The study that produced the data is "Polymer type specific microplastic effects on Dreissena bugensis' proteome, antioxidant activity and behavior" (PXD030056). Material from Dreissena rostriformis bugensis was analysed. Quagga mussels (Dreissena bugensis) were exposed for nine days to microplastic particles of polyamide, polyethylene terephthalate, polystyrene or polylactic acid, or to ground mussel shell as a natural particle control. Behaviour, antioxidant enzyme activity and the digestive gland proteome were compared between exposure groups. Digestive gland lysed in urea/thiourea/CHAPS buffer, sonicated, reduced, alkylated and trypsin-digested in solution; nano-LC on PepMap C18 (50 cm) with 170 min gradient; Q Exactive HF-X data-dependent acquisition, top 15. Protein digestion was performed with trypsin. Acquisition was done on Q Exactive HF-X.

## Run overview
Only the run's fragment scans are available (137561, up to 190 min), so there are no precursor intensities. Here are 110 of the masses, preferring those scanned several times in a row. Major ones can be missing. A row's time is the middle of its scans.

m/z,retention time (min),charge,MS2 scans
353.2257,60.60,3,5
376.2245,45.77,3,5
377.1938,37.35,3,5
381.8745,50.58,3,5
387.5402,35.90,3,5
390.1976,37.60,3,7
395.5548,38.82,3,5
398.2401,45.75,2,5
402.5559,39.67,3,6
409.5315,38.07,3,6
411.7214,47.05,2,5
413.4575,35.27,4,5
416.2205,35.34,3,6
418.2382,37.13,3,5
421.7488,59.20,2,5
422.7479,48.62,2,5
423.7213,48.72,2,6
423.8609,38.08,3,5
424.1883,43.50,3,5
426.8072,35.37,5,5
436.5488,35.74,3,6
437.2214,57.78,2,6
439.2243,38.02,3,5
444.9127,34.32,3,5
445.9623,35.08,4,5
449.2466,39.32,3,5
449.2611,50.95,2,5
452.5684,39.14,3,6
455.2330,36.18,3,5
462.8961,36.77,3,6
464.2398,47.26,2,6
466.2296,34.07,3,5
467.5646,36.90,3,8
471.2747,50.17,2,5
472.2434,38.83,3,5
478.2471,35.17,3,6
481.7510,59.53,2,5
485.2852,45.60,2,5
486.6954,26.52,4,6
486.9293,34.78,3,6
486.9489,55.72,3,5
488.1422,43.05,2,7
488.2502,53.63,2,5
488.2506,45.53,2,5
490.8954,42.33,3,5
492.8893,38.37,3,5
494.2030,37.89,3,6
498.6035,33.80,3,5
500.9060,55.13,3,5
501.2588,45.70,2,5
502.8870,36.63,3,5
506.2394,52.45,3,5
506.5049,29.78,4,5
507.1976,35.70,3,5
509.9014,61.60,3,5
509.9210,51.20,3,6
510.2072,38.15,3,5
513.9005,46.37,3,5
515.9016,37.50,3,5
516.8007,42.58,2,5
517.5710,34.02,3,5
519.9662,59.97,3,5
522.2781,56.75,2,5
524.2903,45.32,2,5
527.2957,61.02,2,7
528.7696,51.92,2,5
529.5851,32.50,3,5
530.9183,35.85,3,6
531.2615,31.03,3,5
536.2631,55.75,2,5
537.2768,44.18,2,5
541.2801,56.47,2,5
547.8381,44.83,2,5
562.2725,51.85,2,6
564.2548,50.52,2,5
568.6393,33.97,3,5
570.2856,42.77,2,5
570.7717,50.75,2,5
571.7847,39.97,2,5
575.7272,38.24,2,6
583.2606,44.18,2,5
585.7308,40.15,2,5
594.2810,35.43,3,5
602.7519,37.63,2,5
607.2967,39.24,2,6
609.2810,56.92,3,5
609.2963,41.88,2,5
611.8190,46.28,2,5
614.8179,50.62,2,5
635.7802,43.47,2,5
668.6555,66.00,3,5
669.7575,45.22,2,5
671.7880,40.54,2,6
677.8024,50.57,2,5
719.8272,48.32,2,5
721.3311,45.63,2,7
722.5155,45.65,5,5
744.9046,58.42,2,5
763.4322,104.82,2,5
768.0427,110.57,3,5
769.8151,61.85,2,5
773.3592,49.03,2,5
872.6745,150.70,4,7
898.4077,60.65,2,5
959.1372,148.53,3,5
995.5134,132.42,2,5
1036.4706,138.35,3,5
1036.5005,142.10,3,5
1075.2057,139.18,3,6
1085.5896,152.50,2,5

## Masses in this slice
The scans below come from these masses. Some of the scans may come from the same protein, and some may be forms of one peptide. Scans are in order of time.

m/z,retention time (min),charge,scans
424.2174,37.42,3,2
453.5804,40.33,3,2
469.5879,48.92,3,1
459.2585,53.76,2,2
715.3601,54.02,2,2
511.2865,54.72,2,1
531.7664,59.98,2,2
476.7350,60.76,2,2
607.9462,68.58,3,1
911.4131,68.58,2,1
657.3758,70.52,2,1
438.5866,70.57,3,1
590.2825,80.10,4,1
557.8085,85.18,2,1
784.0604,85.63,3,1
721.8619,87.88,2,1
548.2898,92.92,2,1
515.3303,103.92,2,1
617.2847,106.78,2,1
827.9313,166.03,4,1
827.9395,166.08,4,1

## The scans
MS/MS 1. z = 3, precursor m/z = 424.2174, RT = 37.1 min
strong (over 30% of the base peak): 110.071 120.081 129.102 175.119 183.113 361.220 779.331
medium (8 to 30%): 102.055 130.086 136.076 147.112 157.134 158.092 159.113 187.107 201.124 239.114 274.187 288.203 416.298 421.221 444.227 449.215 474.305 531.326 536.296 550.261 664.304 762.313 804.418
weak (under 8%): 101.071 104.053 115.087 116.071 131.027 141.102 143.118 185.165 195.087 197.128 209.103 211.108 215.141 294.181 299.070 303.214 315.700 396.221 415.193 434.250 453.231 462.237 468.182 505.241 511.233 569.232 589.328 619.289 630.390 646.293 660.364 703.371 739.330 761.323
Annotated peaks: 175.119: y1; 274.187: y2; 361.220: y3; 474.305: y4; 589.328: y5; 703.371: y6; 804.418: y7; 158.092: y1-17; 462.237: y8-18^2+; 211.108: b2-18; 449.215: b4-18; 550.261: b5-18; 664.304: b6-18; 779.331: b7-18; 102.055: a1; 201.124: a2; 159.113: internal SV-28; 187.107: internal SV; 239.114: internal TH; 468.182: internal HTND; 110.071: imm(H)
Shortlist: {"EVTHTNDLSVR": "confident"}
From: Uncharacterized protein (DPMN_186528, A0A9D4DNF8, Dreissena polymorpha)

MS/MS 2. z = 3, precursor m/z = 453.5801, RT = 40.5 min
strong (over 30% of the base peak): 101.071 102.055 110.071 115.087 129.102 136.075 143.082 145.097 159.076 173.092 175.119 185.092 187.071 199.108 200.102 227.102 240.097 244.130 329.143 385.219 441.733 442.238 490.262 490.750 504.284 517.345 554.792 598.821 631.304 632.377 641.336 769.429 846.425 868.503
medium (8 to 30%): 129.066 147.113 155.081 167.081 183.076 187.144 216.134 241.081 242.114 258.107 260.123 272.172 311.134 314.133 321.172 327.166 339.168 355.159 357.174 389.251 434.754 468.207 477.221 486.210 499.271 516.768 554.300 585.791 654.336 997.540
Annotated peaks: 175.119: y1; 631.304: y5; 846.425: y7; 516.768: y9^2+; 143.082: b2; 115.087: a2; 102.055: imm(E)
Shortlist: {"AAALSVSKPEETR": "fairly confident"}
From: tRNA-binding domain-containing protein (DPMN_060387, A0A9D4C5N4, Dreissena polymorpha)
Probably co-isolated: TASPEQAQEVHDTLRK (4+, m/z 453.23): 147.113: y1; 173.092: b2; 260.123: b3; 357.174: b4; 517.345: y4; 769.429: y6; 868.503: y7; 997.540: y8

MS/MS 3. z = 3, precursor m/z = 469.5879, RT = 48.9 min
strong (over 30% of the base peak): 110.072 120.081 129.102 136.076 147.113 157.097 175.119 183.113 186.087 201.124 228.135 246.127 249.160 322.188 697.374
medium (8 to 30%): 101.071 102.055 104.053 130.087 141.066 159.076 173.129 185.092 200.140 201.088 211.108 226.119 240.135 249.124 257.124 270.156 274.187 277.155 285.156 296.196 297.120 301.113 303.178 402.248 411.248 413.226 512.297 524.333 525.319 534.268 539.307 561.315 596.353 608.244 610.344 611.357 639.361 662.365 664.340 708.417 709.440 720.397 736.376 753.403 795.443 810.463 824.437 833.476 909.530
Annotated peaks: 175.119: y1; 303.178: y3; 402.248: y4; 539.307: y5; 270.156: y5^2+; 610.344: y6; 697.374: y7; 810.463: y8; 909.530: y9; 185.092: b2; 157.097: a2; 285.156: a3; 228.135: internal VAG; 101.071: imm(Q); 110.072: imm(H)
Shortlist: {"SPQGQVLSAHVAGR": "confident"}
From: MHD domain-containing protein (DPMN_120221, A0A9D4GK08, Dreissena polymorpha)

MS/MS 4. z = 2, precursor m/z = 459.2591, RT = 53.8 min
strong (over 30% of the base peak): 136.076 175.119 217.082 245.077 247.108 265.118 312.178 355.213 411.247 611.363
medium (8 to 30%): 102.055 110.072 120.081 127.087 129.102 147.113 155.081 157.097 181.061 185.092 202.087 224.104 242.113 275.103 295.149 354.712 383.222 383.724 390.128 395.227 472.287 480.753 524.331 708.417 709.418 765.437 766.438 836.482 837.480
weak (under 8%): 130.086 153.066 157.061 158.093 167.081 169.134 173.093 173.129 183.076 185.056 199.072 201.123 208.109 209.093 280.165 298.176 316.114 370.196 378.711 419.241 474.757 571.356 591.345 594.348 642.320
Annotated peaks: 147.113: y1; 395.227: y3; 591.345: y5; 129.102: y1-18; 130.086: y1-17; 208.109: b2-18; 209.093: b2-17; 120.081: imm(F)
Shortlist: {"QPTPVTFK": "fairly confident"}
From: Uncharacterized protein (DPMN_186528, A0A9D4DNF8, Dreissena polymorpha)

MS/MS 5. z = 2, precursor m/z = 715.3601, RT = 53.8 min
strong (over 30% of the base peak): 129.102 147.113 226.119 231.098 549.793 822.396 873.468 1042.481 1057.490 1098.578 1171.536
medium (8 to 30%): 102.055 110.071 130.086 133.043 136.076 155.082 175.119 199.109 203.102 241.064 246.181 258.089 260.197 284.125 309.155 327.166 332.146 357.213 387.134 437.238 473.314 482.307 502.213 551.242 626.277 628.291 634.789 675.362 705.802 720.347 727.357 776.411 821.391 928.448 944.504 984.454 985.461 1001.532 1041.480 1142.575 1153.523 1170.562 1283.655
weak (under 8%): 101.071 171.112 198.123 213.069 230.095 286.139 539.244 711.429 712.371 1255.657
Annotated peaks: 147.113: y1; 246.181: y2; 675.362: y6; 776.411: y7; 873.468: y8; 437.238: y8^2+; 944.504: y9; 1001.532: y10; 1098.578: y11; 549.793: y11^2+; 231.098: b2; 332.146: b3; 129.102: y1-18; 130.086: y1-17; 357.213: y3-17; 539.244: b6-18; 203.102: a2; 226.119: internal PGA; 286.139: internal PTS; 327.166: internal TPGA; 628.291: internal PTSN(+0.98)VQ; 101.071: imm(Q); 102.055: imm(E)
Shortlist: {"TETPGAPTSN(+0.98)VQVK": "fairly confident"}
From: tRNA-binding domain-containing protein (DPMN_060387, A0A9D4C5N4, Dreissena polymorpha)

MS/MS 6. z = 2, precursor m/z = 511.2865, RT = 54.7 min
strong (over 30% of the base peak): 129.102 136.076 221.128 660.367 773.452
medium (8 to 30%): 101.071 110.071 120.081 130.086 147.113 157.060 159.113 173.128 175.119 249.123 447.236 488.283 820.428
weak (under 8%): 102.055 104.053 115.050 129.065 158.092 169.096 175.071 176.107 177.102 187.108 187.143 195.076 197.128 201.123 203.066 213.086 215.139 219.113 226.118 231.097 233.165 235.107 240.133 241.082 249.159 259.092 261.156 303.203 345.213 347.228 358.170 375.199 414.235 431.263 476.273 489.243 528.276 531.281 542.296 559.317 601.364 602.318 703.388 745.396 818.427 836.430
Annotated peaks: 147.113: y1; 303.203: y3; 431.263: y4; 559.317: y5; 660.367: y6; 773.452: y7; 249.123: b2; 129.102: y1-18; 130.086: y1-17; 414.235: y4-17; 542.296: y5-17; 221.128: a2; 187.143: internal IT-28; 197.128: internal IT-18; 215.139: internal IT; 358.170: internal TQQ; 101.071: imm(Q); 120.081: imm(F)
Shortlist: {"TFITQQGVK": "confident"}
From: MHD domain-containing protein (DPMN_120221, A0A9D4GK08, Dreissena polymorpha)

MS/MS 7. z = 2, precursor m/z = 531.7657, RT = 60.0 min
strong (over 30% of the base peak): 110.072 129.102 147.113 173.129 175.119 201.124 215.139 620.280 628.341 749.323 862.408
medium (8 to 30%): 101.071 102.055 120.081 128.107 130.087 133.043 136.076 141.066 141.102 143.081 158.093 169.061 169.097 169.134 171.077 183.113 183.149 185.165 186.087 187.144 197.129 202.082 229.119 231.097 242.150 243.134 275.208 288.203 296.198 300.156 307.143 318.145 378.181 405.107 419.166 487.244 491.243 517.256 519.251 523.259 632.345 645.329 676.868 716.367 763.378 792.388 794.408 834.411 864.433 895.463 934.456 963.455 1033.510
Annotated peaks: 175.119: y1; 491.243: y4; 620.280: y5; 749.323: y6; 862.408: y7; 963.455: y8; 201.124: b2; 158.093: y1-17; 183.113: b2-18; 296.198: b3-18; 173.129: a2; 523.259: precursor-17^2+; 101.071: imm(Q); 102.055: imm(E)
Shortlist: {"VTLEEMQGR": "confident"}
From: tRNA-binding domain-containing protein (DPMN_060387, A0A9D4C5N4, Dreissena polymorpha)

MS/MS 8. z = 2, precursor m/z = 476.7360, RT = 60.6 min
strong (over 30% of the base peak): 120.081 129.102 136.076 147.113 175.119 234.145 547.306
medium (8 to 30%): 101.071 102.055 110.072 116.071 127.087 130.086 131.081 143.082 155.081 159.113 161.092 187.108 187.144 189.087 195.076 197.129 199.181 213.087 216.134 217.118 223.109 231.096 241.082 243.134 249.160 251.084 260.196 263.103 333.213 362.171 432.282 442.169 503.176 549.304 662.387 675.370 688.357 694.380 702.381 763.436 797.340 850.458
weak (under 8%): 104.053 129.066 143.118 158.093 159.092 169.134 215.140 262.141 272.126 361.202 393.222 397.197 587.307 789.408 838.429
Annotated peaks: 147.113: y1; 234.145: y2; 333.213: y3; 432.282: y4; 547.306: y5; 694.380: y6; 129.102: y1-18; 130.086: y1-17; 216.134: y2-18; 217.118: y2-17; 241.082: b2-18; 503.176: b4-18; 102.055: a1; 231.096: a2; 362.171: internal FDV; 120.081: imm(F)
Shortlist: {"EEFDVVSK": "confident"}
From: Decapping nuclease (DPMN_078381, A0A9D3YRQ3, Dreissena polymorpha)

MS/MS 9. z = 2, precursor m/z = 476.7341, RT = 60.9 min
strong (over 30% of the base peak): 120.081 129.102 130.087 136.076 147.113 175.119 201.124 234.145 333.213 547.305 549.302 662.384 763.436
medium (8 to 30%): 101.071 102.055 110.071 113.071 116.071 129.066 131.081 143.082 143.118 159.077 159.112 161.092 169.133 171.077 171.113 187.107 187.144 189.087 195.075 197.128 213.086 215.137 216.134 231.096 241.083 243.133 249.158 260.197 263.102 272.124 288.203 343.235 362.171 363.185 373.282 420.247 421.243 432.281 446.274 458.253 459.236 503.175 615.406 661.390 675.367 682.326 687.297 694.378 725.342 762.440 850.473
Same precursor as scan 8 and at about the same time. The peaks in common include scan 8's y1, y2, y3, y4, y5 and y6.
Annotated peaks: 147.113: y1; 234.145: y2; 333.213: y3; 432.281: y4; 547.305: y5; 694.378: y6; 129.102: y1-18; 130.087: y1-17; 216.134: y2-18; 241.083: b2-18; 503.175: b4-18; 102.055: a1; 231.096: a2; 362.171: internal FDV; 120.081: imm(F)
Shortlist: {"EEFDVVSK": "confident"}
From: Decapping nuclease (DPMN_078381, A0A9D3YRQ3, Dreissena polymorpha)

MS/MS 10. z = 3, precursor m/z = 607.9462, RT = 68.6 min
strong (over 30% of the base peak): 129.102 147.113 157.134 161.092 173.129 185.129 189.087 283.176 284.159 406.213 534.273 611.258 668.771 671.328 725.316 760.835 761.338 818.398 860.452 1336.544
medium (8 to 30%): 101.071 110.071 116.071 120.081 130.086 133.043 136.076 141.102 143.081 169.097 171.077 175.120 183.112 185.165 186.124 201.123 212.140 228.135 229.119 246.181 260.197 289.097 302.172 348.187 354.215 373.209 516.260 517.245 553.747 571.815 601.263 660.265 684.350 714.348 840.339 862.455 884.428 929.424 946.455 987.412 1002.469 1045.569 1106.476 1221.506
Annotated peaks: 147.113: y1; 246.181: y2; 406.213: y3; 534.273: y4; 671.328: y5; 818.398: y6; 946.455: y7; 1106.476: y8; 553.747: y8^2+; 1221.506: y9; 611.258: y9^2+; 1336.544: y10; 668.771: y10^2+; 725.316: y11^2+; 760.835: y12^2+; 189.087: b2; 302.172: b3; 373.209: b4; 129.102: y1-18; 130.086: y1-17; 516.260: y4-18; 517.245: y4-17; 929.424: y7-17; 660.265: y10-17^2+; 171.077: b2-18; 284.159: b3-18; 987.412: b9-17; 161.092: a2; 157.134: internal IA-28; 173.129: internal SI-28; 183.112: internal SI-18; 185.129: internal IA; 201.123: internal SI; 229.119: internal ID; 289.097: internal C(+57.02)Q; 101.071: imm(Q); 110.071: imm(H); 120.081: imm(F); 133.043: imm(C(cam)); 761.338: y12^2+ iso1
Shortlist: {"TSIAIDDC(+57.02)QFHQC(+57.02)VK": "confident"}
From: MHD domain-containing protein (DPMN_120221, A0A9D4GK08, Dreissena polymorpha)

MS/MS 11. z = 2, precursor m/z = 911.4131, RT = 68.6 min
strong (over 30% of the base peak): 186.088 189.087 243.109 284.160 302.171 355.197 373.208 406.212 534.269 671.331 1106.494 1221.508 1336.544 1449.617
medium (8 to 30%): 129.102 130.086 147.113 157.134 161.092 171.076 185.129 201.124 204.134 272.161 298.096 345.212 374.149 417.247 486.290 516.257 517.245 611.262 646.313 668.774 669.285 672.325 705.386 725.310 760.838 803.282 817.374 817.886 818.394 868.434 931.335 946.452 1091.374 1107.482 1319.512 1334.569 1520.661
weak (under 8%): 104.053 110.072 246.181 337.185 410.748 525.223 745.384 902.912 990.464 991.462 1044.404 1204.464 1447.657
Same neutral mass as scan 10, at another charge and at about the same time. The peaks in common include scan 10's y7, y8, y9, y9^2+, y10, y10^2+, y11^2+ and y12^2+.
Annotated peaks: 147.113: y1; 246.181: y2; 406.212: y3; 534.269: y4; 671.331: y5; 818.394: y6; 946.452: y7; 1106.494: y8; 1221.508: y9; 611.262: y9^2+; 1336.544: y10; 668.774: y10^2+; 1449.617: y11; 725.310: y11^2+; 1520.661: y12; 760.838: y12^2+; 817.374: y13^2+; 189.087: b2; 302.171: b3; 373.208: b4; 486.290: b5; 129.102: y1-18; 130.086: y1-17; 516.257: y4-18; 517.245: y4-17; 1319.512: y10-17; 171.076: b2-18; 284.160: b3-18; 355.197: b4-18; 161.092: a2; 345.212: a4; 902.912: precursor-17^2+; 157.134: internal IA-28; 185.129: internal IA; 201.124: internal SI; 272.161: internal SIA; 525.223: internal HQC(+57.02)V; 110.072: imm(H)
Shortlist: {"TSIAIDDC(+57.02)QFHQC(+57.02)VK": "confident"}
From: MHD domain-containing protein (DPMN_120221, A0A9D4GK08, Dreissena polymorpha)

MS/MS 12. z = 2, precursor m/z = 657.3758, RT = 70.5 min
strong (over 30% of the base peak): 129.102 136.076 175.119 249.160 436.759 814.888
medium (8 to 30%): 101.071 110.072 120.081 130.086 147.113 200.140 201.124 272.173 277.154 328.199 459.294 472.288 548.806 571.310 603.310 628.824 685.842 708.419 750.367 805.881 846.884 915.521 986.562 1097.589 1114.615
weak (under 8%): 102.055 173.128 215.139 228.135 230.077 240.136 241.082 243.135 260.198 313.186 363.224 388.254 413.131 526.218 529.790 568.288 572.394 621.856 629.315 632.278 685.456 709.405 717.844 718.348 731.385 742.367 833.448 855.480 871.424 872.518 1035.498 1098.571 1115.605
Annotated peaks: 147.113: y1; 260.198: y2; 388.254: y3; 459.294: y4; 685.456: y6; 915.521: y8; 986.562: y9; 1114.615: y10; 621.856: y11^2+; 200.140: b2; 328.199: b3; 742.367: b7; 129.102: y1-18; 130.086: y1-17; 1097.589: y10-17; 548.806: y10-18^2+; 101.071: imm(Q)
Shortlist: {"AKQADDIIAQLK": "confident"}
From: tRNA-binding domain-containing protein (DPMN_060387, A0A9D4C5N4, Dreissena polymorpha)

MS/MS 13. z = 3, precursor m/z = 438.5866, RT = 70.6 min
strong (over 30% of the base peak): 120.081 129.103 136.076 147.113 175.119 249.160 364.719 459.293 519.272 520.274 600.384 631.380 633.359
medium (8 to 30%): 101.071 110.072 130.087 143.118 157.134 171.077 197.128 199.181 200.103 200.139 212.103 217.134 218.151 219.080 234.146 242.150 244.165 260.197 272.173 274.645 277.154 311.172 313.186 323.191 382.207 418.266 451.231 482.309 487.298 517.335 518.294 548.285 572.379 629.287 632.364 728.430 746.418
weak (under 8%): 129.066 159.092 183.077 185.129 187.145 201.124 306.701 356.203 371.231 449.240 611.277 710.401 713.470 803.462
The same neutral mass as scan 12, in a different charge state and at about the same time. Shared peaks include that scan's b2, y1, y2 and y4.
Annotated peaks: 147.113: y1; 260.197: y2; 459.293: y4; 572.379: y5; 200.139: b2; 629.287: b6; 129.103: y1-18; 130.087: y1-17; 371.231: y3-17; 311.172: b3-17; 382.207: b4-17; 611.277: b6-18; 519.272: b10-17^2+; 101.071: imm(Q)
Shortlist: {"AKQADDIIAQLK": "confident"}
From: tRNA-binding domain-containing protein (DPMN_060387, A0A9D4C5N4, Dreissena polymorpha)

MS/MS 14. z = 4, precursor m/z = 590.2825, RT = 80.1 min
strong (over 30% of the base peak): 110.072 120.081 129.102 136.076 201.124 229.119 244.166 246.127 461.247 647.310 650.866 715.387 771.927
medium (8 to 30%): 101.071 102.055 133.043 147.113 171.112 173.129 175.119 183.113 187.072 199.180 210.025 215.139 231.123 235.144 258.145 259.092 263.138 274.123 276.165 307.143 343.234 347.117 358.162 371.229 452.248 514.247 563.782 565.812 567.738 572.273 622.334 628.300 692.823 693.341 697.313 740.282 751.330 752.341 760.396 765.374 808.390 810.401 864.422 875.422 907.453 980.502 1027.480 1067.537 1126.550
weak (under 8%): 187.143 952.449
Annotated peaks: 175.119: y1; 276.165: y2; 461.247: y4; 231.123: y4^2+; 647.310: y6; 760.396: y7; 875.422: y8; 751.330: b7; 864.422: b8; 1027.480: b9; 514.247: b9^2+; 1126.550: b10; 563.782: b10^2+; 628.300: b11^2+; 692.823: b12^2+; 572.273: y5-18; 358.162: internal VEE; 101.071: imm(Q); 102.055: imm(E); 110.072: imm(H); 136.076: imm(Y)
Shortlist: {"KHPDADSLYVEEVDLGEGQTR": "confident"}
From: tRNA-binding domain-containing protein (DPMN_060387, A0A9D4C5N4, Dreissena polymorpha)
Probably co-isolated: ISGLIYEETR (2+, m/z 590.82): 201.124: b2; 258.145: b3; 371.229: b4; 697.313: y5; 810.401: y6; 980.502: y8; 1067.537: y9

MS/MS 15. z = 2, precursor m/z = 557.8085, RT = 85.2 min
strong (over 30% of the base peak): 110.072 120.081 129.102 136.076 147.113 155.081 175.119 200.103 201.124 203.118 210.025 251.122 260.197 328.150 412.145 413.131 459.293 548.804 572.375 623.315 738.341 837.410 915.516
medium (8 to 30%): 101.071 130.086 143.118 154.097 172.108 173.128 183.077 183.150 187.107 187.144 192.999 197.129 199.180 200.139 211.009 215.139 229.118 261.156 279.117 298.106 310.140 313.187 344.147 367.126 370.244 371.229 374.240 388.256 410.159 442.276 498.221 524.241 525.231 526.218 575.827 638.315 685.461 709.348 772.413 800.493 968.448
Against scan 12, the neutral mass is about 199.13 Da lighter. Recurring here: that scan's y1, y2, y3, y4, y6 and y8.
Annotated peaks: 147.113: y1; 260.197: y2; 388.256: y3; 459.293: y4; 572.375: y5; 685.461: y6; 800.493: y7; 915.516: y8; 200.103: b2; 129.102: y1-18; 130.086: y1-17; 370.244: y3-18; 371.229: y3-17; 183.077: b2-17; 298.106: b3-17; 412.145: b4-18; 413.131: b4-17; 525.231: b5-18; 526.218: b5-17; 638.315: b6-18; 709.348: b7-18; 837.410: b8-18; 101.071: a1; 172.108: a2; 548.804: precursor-18^2+; 313.187: internal IAQ; 344.147: internal DDI
Shortlist: {"QADDIIAQLK": "confident"}
From: tRNA-binding domain-containing protein (DPMN_060387, A0A9D4C5N4, Dreissena polymorpha)

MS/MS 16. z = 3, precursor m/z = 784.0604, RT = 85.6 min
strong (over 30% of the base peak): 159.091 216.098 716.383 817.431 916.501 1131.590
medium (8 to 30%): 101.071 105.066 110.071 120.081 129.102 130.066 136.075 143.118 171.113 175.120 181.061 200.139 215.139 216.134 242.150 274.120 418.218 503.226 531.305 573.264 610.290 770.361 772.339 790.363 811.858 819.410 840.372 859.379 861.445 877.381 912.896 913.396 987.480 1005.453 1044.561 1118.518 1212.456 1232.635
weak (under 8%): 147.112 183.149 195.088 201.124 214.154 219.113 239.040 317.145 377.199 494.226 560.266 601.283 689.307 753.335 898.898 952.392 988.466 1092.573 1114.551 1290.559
Annotated peaks: 175.120: y1; 418.218: y3; 531.305: y4; 716.383: y6; 817.431: y7; 916.501: y8; 1044.561: y9; 1131.590: y10; 1232.635: y11; 216.098: b2; 560.266: b5; 689.307: b6; 790.363: b7; 877.381: b8; 1005.453: b9; 503.226: b9^2+; 1118.518: b10; 610.290: b11^2+; 1114.551: y10-17; 772.339: b7-18; 859.379: b8-18; 494.226: b9-18^2+; 601.283: b11-18^2+; 143.118: internal IG-28; 171.113: internal IG; 201.124: internal VT; 214.154: internal QI-28; 215.139: internal IT; 216.134: internal SK; 242.150: internal QI; 317.145: internal TSQ; 101.071: imm(Q); 159.091: imm(W)
Shortlist: {"SQSKEETSQITSQVTGQIGWR": "confident"}
From: MHD domain-containing protein (DPMN_120221, A0A9D4GK08, Dreissena polymorpha)

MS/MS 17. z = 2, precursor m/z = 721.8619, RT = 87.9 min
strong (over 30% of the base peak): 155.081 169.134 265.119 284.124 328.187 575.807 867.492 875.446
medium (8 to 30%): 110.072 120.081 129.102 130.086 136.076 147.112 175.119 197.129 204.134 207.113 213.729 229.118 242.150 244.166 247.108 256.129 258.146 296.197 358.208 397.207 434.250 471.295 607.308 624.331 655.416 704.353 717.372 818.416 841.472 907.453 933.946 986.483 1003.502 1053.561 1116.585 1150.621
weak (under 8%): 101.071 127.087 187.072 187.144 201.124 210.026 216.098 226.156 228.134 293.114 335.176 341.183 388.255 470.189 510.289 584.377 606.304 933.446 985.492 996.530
Annotated peaks: 147.112: y1; 244.166: y2; 358.208: y3; 471.295: y4; 584.377: y5; 655.416: y6; 867.492: y8; 434.250: y8^2+; 996.530: y9; 1053.561: y10; 1150.621: y11; 575.807: y11^2+; 293.114: b2; 129.102: y1-18; 130.086: y1-17; 226.156: y2-18; 341.183: y3-17; 265.119: a2; 284.124: internal PGE; 397.207: internal PDAL; 510.289: internal PDALL; 624.331: internal PDALLN; 136.076: imm(Y)
Shortlist: {"EYPGEPDALLNPK": "confident"}
From: tRNA-binding domain-containing protein (DPMN_060387, A0A9D4C5N4, Dreissena polymorpha)
Probably co-isolated: LDVLQGTAEEIQK (2+, m/z 722.39): 229.118: b2; 328.187: b3; 388.255: y3; 875.446: y8; 1003.502: y9; 1116.585: y10

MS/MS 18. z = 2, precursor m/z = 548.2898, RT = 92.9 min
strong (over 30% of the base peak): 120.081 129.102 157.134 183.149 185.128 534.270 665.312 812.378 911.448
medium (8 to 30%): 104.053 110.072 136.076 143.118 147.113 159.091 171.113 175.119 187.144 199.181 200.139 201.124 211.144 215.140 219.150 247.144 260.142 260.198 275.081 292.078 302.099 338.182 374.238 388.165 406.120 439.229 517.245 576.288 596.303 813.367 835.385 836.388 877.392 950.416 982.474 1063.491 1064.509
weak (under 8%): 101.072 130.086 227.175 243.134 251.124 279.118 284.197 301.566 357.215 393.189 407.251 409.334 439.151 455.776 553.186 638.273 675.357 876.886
Annotated peaks: 147.113: y1; 260.198: y2; 374.238: y3; 534.270: y4; 665.312: y5; 812.378: y6; 911.448: y7; 982.474: y8; 185.128: b2; 284.197: b3; 836.388: b7; 129.102: y1-18; 130.086: y1-17; 357.215: y3-17; 517.245: y4-17; 157.134: a2; 143.118: internal AV-28; 171.113: internal AV; 219.150: internal VF-28; 247.144: internal VF; 251.124: internal FM-28; 275.081: internal C(+57.02)N; 279.118: internal FM; 292.078: internal MC(+57.02); 388.165: internal C(+57.02)NL; 406.120: internal MC(+57.02)N; 553.186: internal FMC(+57.02)N; 104.053: imm(M); 120.081: imm(F)
Shortlist: {"LAVFMC(+57.02)NLK": "confident"}
From: tRNA-binding domain-containing protein (DPMN_060387, A0A9D4C5N4, Dreissena polymorpha)

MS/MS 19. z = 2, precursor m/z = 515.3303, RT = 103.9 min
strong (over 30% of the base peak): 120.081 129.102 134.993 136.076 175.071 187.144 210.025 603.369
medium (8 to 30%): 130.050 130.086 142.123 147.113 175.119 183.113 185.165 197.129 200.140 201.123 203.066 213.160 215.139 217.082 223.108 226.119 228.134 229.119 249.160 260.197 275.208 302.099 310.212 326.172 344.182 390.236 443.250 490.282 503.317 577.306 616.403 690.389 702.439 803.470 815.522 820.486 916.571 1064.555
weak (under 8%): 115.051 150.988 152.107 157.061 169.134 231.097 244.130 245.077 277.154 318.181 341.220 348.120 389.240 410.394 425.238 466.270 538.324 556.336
Annotated peaks: 147.113: y1; 260.197: y2; 389.240: y3; 490.282: y4; 603.369: y5; 702.439: y6; 815.522: y7; 916.571: y8; 215.139: b2; 129.102: y1-18; 130.086: y1-17; 197.129: b2-18; 310.212: b3-18; 187.144: a2; 326.172: internal LTE-18; 344.182: internal LTE; 443.250: internal VLTE
Shortlist: {"LTLVLTEIK": "confident"}
From: tRNA-binding domain-containing protein (DPMN_060387, A0A9D4C5N4, Dreissena polymorpha)

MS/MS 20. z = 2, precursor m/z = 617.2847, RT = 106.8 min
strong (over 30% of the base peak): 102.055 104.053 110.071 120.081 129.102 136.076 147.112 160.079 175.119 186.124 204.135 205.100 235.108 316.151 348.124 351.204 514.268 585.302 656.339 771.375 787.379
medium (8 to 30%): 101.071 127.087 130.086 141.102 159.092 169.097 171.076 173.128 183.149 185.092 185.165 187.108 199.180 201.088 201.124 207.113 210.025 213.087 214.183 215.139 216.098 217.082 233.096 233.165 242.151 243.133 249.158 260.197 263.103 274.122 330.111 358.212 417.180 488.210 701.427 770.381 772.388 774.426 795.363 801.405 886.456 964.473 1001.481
Annotated peaks: 147.112: y1; 204.135: y2; 351.204: y3; 514.268: y4; 585.302: y5; 656.339: y6; 787.379: y7; 886.456: y8; 1001.481: y9; 233.096: b2; 348.124: b3; 129.102: y1-18; 130.086: y1-17; 186.124: y2-18; 187.108: y2-17; 330.111: b3-18; 205.100: a2; 207.113: internal AY-28; 217.082: internal TD; 235.108: internal AY; 274.122: internal MAA; 316.151: internal TDV; 417.180: internal DVMA; 104.053: imm(M); 120.081: imm(F); 136.076: imm(Y)
Shortlist: {"MTDVMAAYFGK": "confident"}
From: MHD domain-containing protein (DPMN_120221, A0A9D4GK08, Dreissena polymorpha)

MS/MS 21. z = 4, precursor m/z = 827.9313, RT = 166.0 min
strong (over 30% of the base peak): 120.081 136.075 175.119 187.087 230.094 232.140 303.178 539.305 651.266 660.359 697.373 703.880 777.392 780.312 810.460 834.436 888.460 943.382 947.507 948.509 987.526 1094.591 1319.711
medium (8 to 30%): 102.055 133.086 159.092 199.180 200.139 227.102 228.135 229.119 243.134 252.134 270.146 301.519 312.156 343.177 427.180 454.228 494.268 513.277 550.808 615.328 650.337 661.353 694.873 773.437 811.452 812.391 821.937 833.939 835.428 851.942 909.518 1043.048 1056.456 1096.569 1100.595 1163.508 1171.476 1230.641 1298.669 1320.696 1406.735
Compared with scan 3, this peptide measures about 1901.95 Da heavier. Shared peaks include that scan's y1, y3, y5, y7, y8 and y9.
Annotated peaks: 175.119: y1; 232.140: y2; 303.178: y3; 539.305: y5; 697.373: y7; 810.460: y8; 909.518: y9; 1094.591: y11; 1319.711: y13; 1406.735: y14; 703.880: y14^2+; 777.392: y15^2+; 833.939: y16^2+; 947.507: y18^2+; 513.277: b4; 660.359: b5; 773.437: b6; 888.460: b7; 987.526: b8; 494.268: b8^2+; 1100.595: b9; 550.808: b9^2+; 615.328: b10^2+; 821.937: b14^2+; 694.873: y14-18^2+; 1096.569: y21-17^2+; 1298.669: b11-18; 650.337: b11-17^2+; 200.139: internal NL-28; 228.135: internal NL; 229.119: internal LD; 243.134: internal EL; 102.055: imm(E); 120.081: imm(F); 834.436: y16^2+ iso1
Shortlist: {"RNELFLDVLESVNLLM(+15.99)SPQGQVLSAHVAGR": "fairly confident"}
From: MHD domain-containing protein (DPMN_120221, A0A9D4GK08, Dreissena polymorpha)

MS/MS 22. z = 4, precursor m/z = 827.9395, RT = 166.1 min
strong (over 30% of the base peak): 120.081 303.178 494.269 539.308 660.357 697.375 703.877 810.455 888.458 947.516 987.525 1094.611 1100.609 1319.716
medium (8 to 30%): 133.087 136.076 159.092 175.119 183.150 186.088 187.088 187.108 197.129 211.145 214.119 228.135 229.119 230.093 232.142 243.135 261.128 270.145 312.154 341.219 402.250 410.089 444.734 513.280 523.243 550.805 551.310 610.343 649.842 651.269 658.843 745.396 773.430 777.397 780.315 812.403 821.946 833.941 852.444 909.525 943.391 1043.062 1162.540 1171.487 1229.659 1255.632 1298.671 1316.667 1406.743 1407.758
The same precursor as scan 21 and at about the same time. Shared peaks include scan 21's y9, y11, y13, y14, y14^2+, y15^2+, y16^2+ and y18^2+.
Annotated peaks: 175.119: y1; 232.142: y2; 303.178: y3; 402.250: y4; 539.308: y5; 610.343: y6; 697.375: y7; 810.455: y8; 909.525: y9; 1094.611: y11; 1319.716: y13; 1406.743: y14; 703.877: y14^2+; 777.397: y15^2+; 833.941: y16^2+; 947.516: y18^2+; 513.280: b4; 660.357: b5; 773.430: b6; 888.458: b7; 444.734: b7^2+; 987.525: b8; 494.269: b8^2+; 1100.609: b9; 550.805: b9^2+; 1229.659: b10; 1316.667: b11; 658.843: b11^2+; 821.946: b14^2+; 745.396: y15-64^2+; 1298.671: b11-18; 649.842: b11-18^2+; 186.088: internal QG; 187.108: internal SV; 214.119: internal VN; 228.135: internal NL; 229.119: internal LD; 243.135: internal EL; 261.128: internal LM(+15.99); 341.219: internal NLL; 120.081: imm(F); 551.310: b9^2+ iso1; 1407.758: y14 iso1
Shortlist: {"RNELFLDVLESVNLLM(+15.99)SPQGQVLSAHVAGR": "confident"}
From: MHD domain-containing protein (DPMN_120221, A0A9D4GK08, Dreissena polymorpha)

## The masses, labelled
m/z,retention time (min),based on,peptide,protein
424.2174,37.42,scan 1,EVTHTNDLSVR,Uncharacterized protein (A0A9D4DNF8)
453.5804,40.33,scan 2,AAALSVSKPEETR,tRNA-binding domain-containing protein (A0A9D4C5N4)
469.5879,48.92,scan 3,SPQGQVLSAHVAGR,MHD domain-containing protein (A0A9D4GK08)
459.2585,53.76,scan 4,QPTPVTFK,Uncharacterized protein (A0A9D4DNF8)
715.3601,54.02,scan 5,TETPGAPTSN(+0.98)VQVK,tRNA-binding domain-containing protein (A0A9D4C5N4)
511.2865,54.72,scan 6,TFITQQGVK,MHD domain-containing protein (A0A9D4GK08)
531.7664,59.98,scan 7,VTLEEMQGR,tRNA-binding domain-containing protein (A0A9D4C5N4)
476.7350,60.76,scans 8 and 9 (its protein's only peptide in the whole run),EEFDVVSK,Decapping nuclease (A0A9D3YRQ3) (rests on one peptide)
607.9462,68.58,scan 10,TSIAIDDC(+57.02)QFHQC(+57.02)VK,MHD domain-containing protein (A0A9D4GK08)
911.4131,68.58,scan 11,TSIAIDDC(+57.02)QFHQC(+57.02)VK,MHD domain-containing protein (A0A9D4GK08)
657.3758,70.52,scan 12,AKQADDIIAQLK,tRNA-binding domain-containing protein (A0A9D4C5N4)
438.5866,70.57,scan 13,AKQADDIIAQLK,tRNA-binding domain-containing protein (A0A9D4C5N4)
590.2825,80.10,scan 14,KHPDADSLYVEEVDLGEGQTR,tRNA-binding domain-containing protein (A0A9D4C5N4)
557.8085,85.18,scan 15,QADDIIAQLK,tRNA-binding domain-containing protein (A0A9D4C5N4)
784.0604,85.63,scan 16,SQSKEETSQITSQVTGQIGWR,MHD domain-containing protein (A0A9D4GK08)
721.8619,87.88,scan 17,EYPGEPDALLNPK,tRNA-binding domain-containing protein (A0A9D4C5N4)
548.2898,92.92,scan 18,LAVFMC(+57.02)NLK,tRNA-binding domain-containing protein (A0A9D4C5N4)
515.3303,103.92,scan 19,LTLVLTEIK,tRNA-binding domain-containing protein (A0A9D4C5N4)
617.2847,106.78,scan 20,MTDVMAAYFGK,MHD domain-containing protein (A0A9D4GK08)
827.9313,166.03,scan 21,RNELFLDVLESVNLLM(+15.99)SPQGQVLSAHVAGR,MHD domain-containing protein (A0A9D4GK08)
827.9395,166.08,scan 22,RNELFLDVLESVNLLM(+15.99)SPQGQVLSAHVAGR,MHD domain-containing protein (A0A9D4GK08)

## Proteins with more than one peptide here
- Scans 1 and 4: 2 peptides of Uncharacterized protein (DPMN_186528, A0A9D4DNF8, Dreissena polymorpha). These scans cover residues 252-259 and 491-501 of its 1010 residues.
- Scans 2, 5, 7, 12, 13, 14, 15, 17, 18 and 19: 9 peptides of tRNA-binding domain-containing protein (DPMN_060387, A0A9D4C5N4, Dreissena polymorpha). These scans cover residues 49-60, 69-81, 98-106, 126-139, 204-224, 234-251 and 292-304 of its 349 residues.
- Scans 3, 6, 10, 11, 16, 20, 21 and 22: 6 peptides of MHD domain-containing protein (DPMN_120221, A0A9D4GK08, Dreissena polymorpha). These scans cover residues 85-95, 131-160, 168-197 and 242-256 of its 324 residues.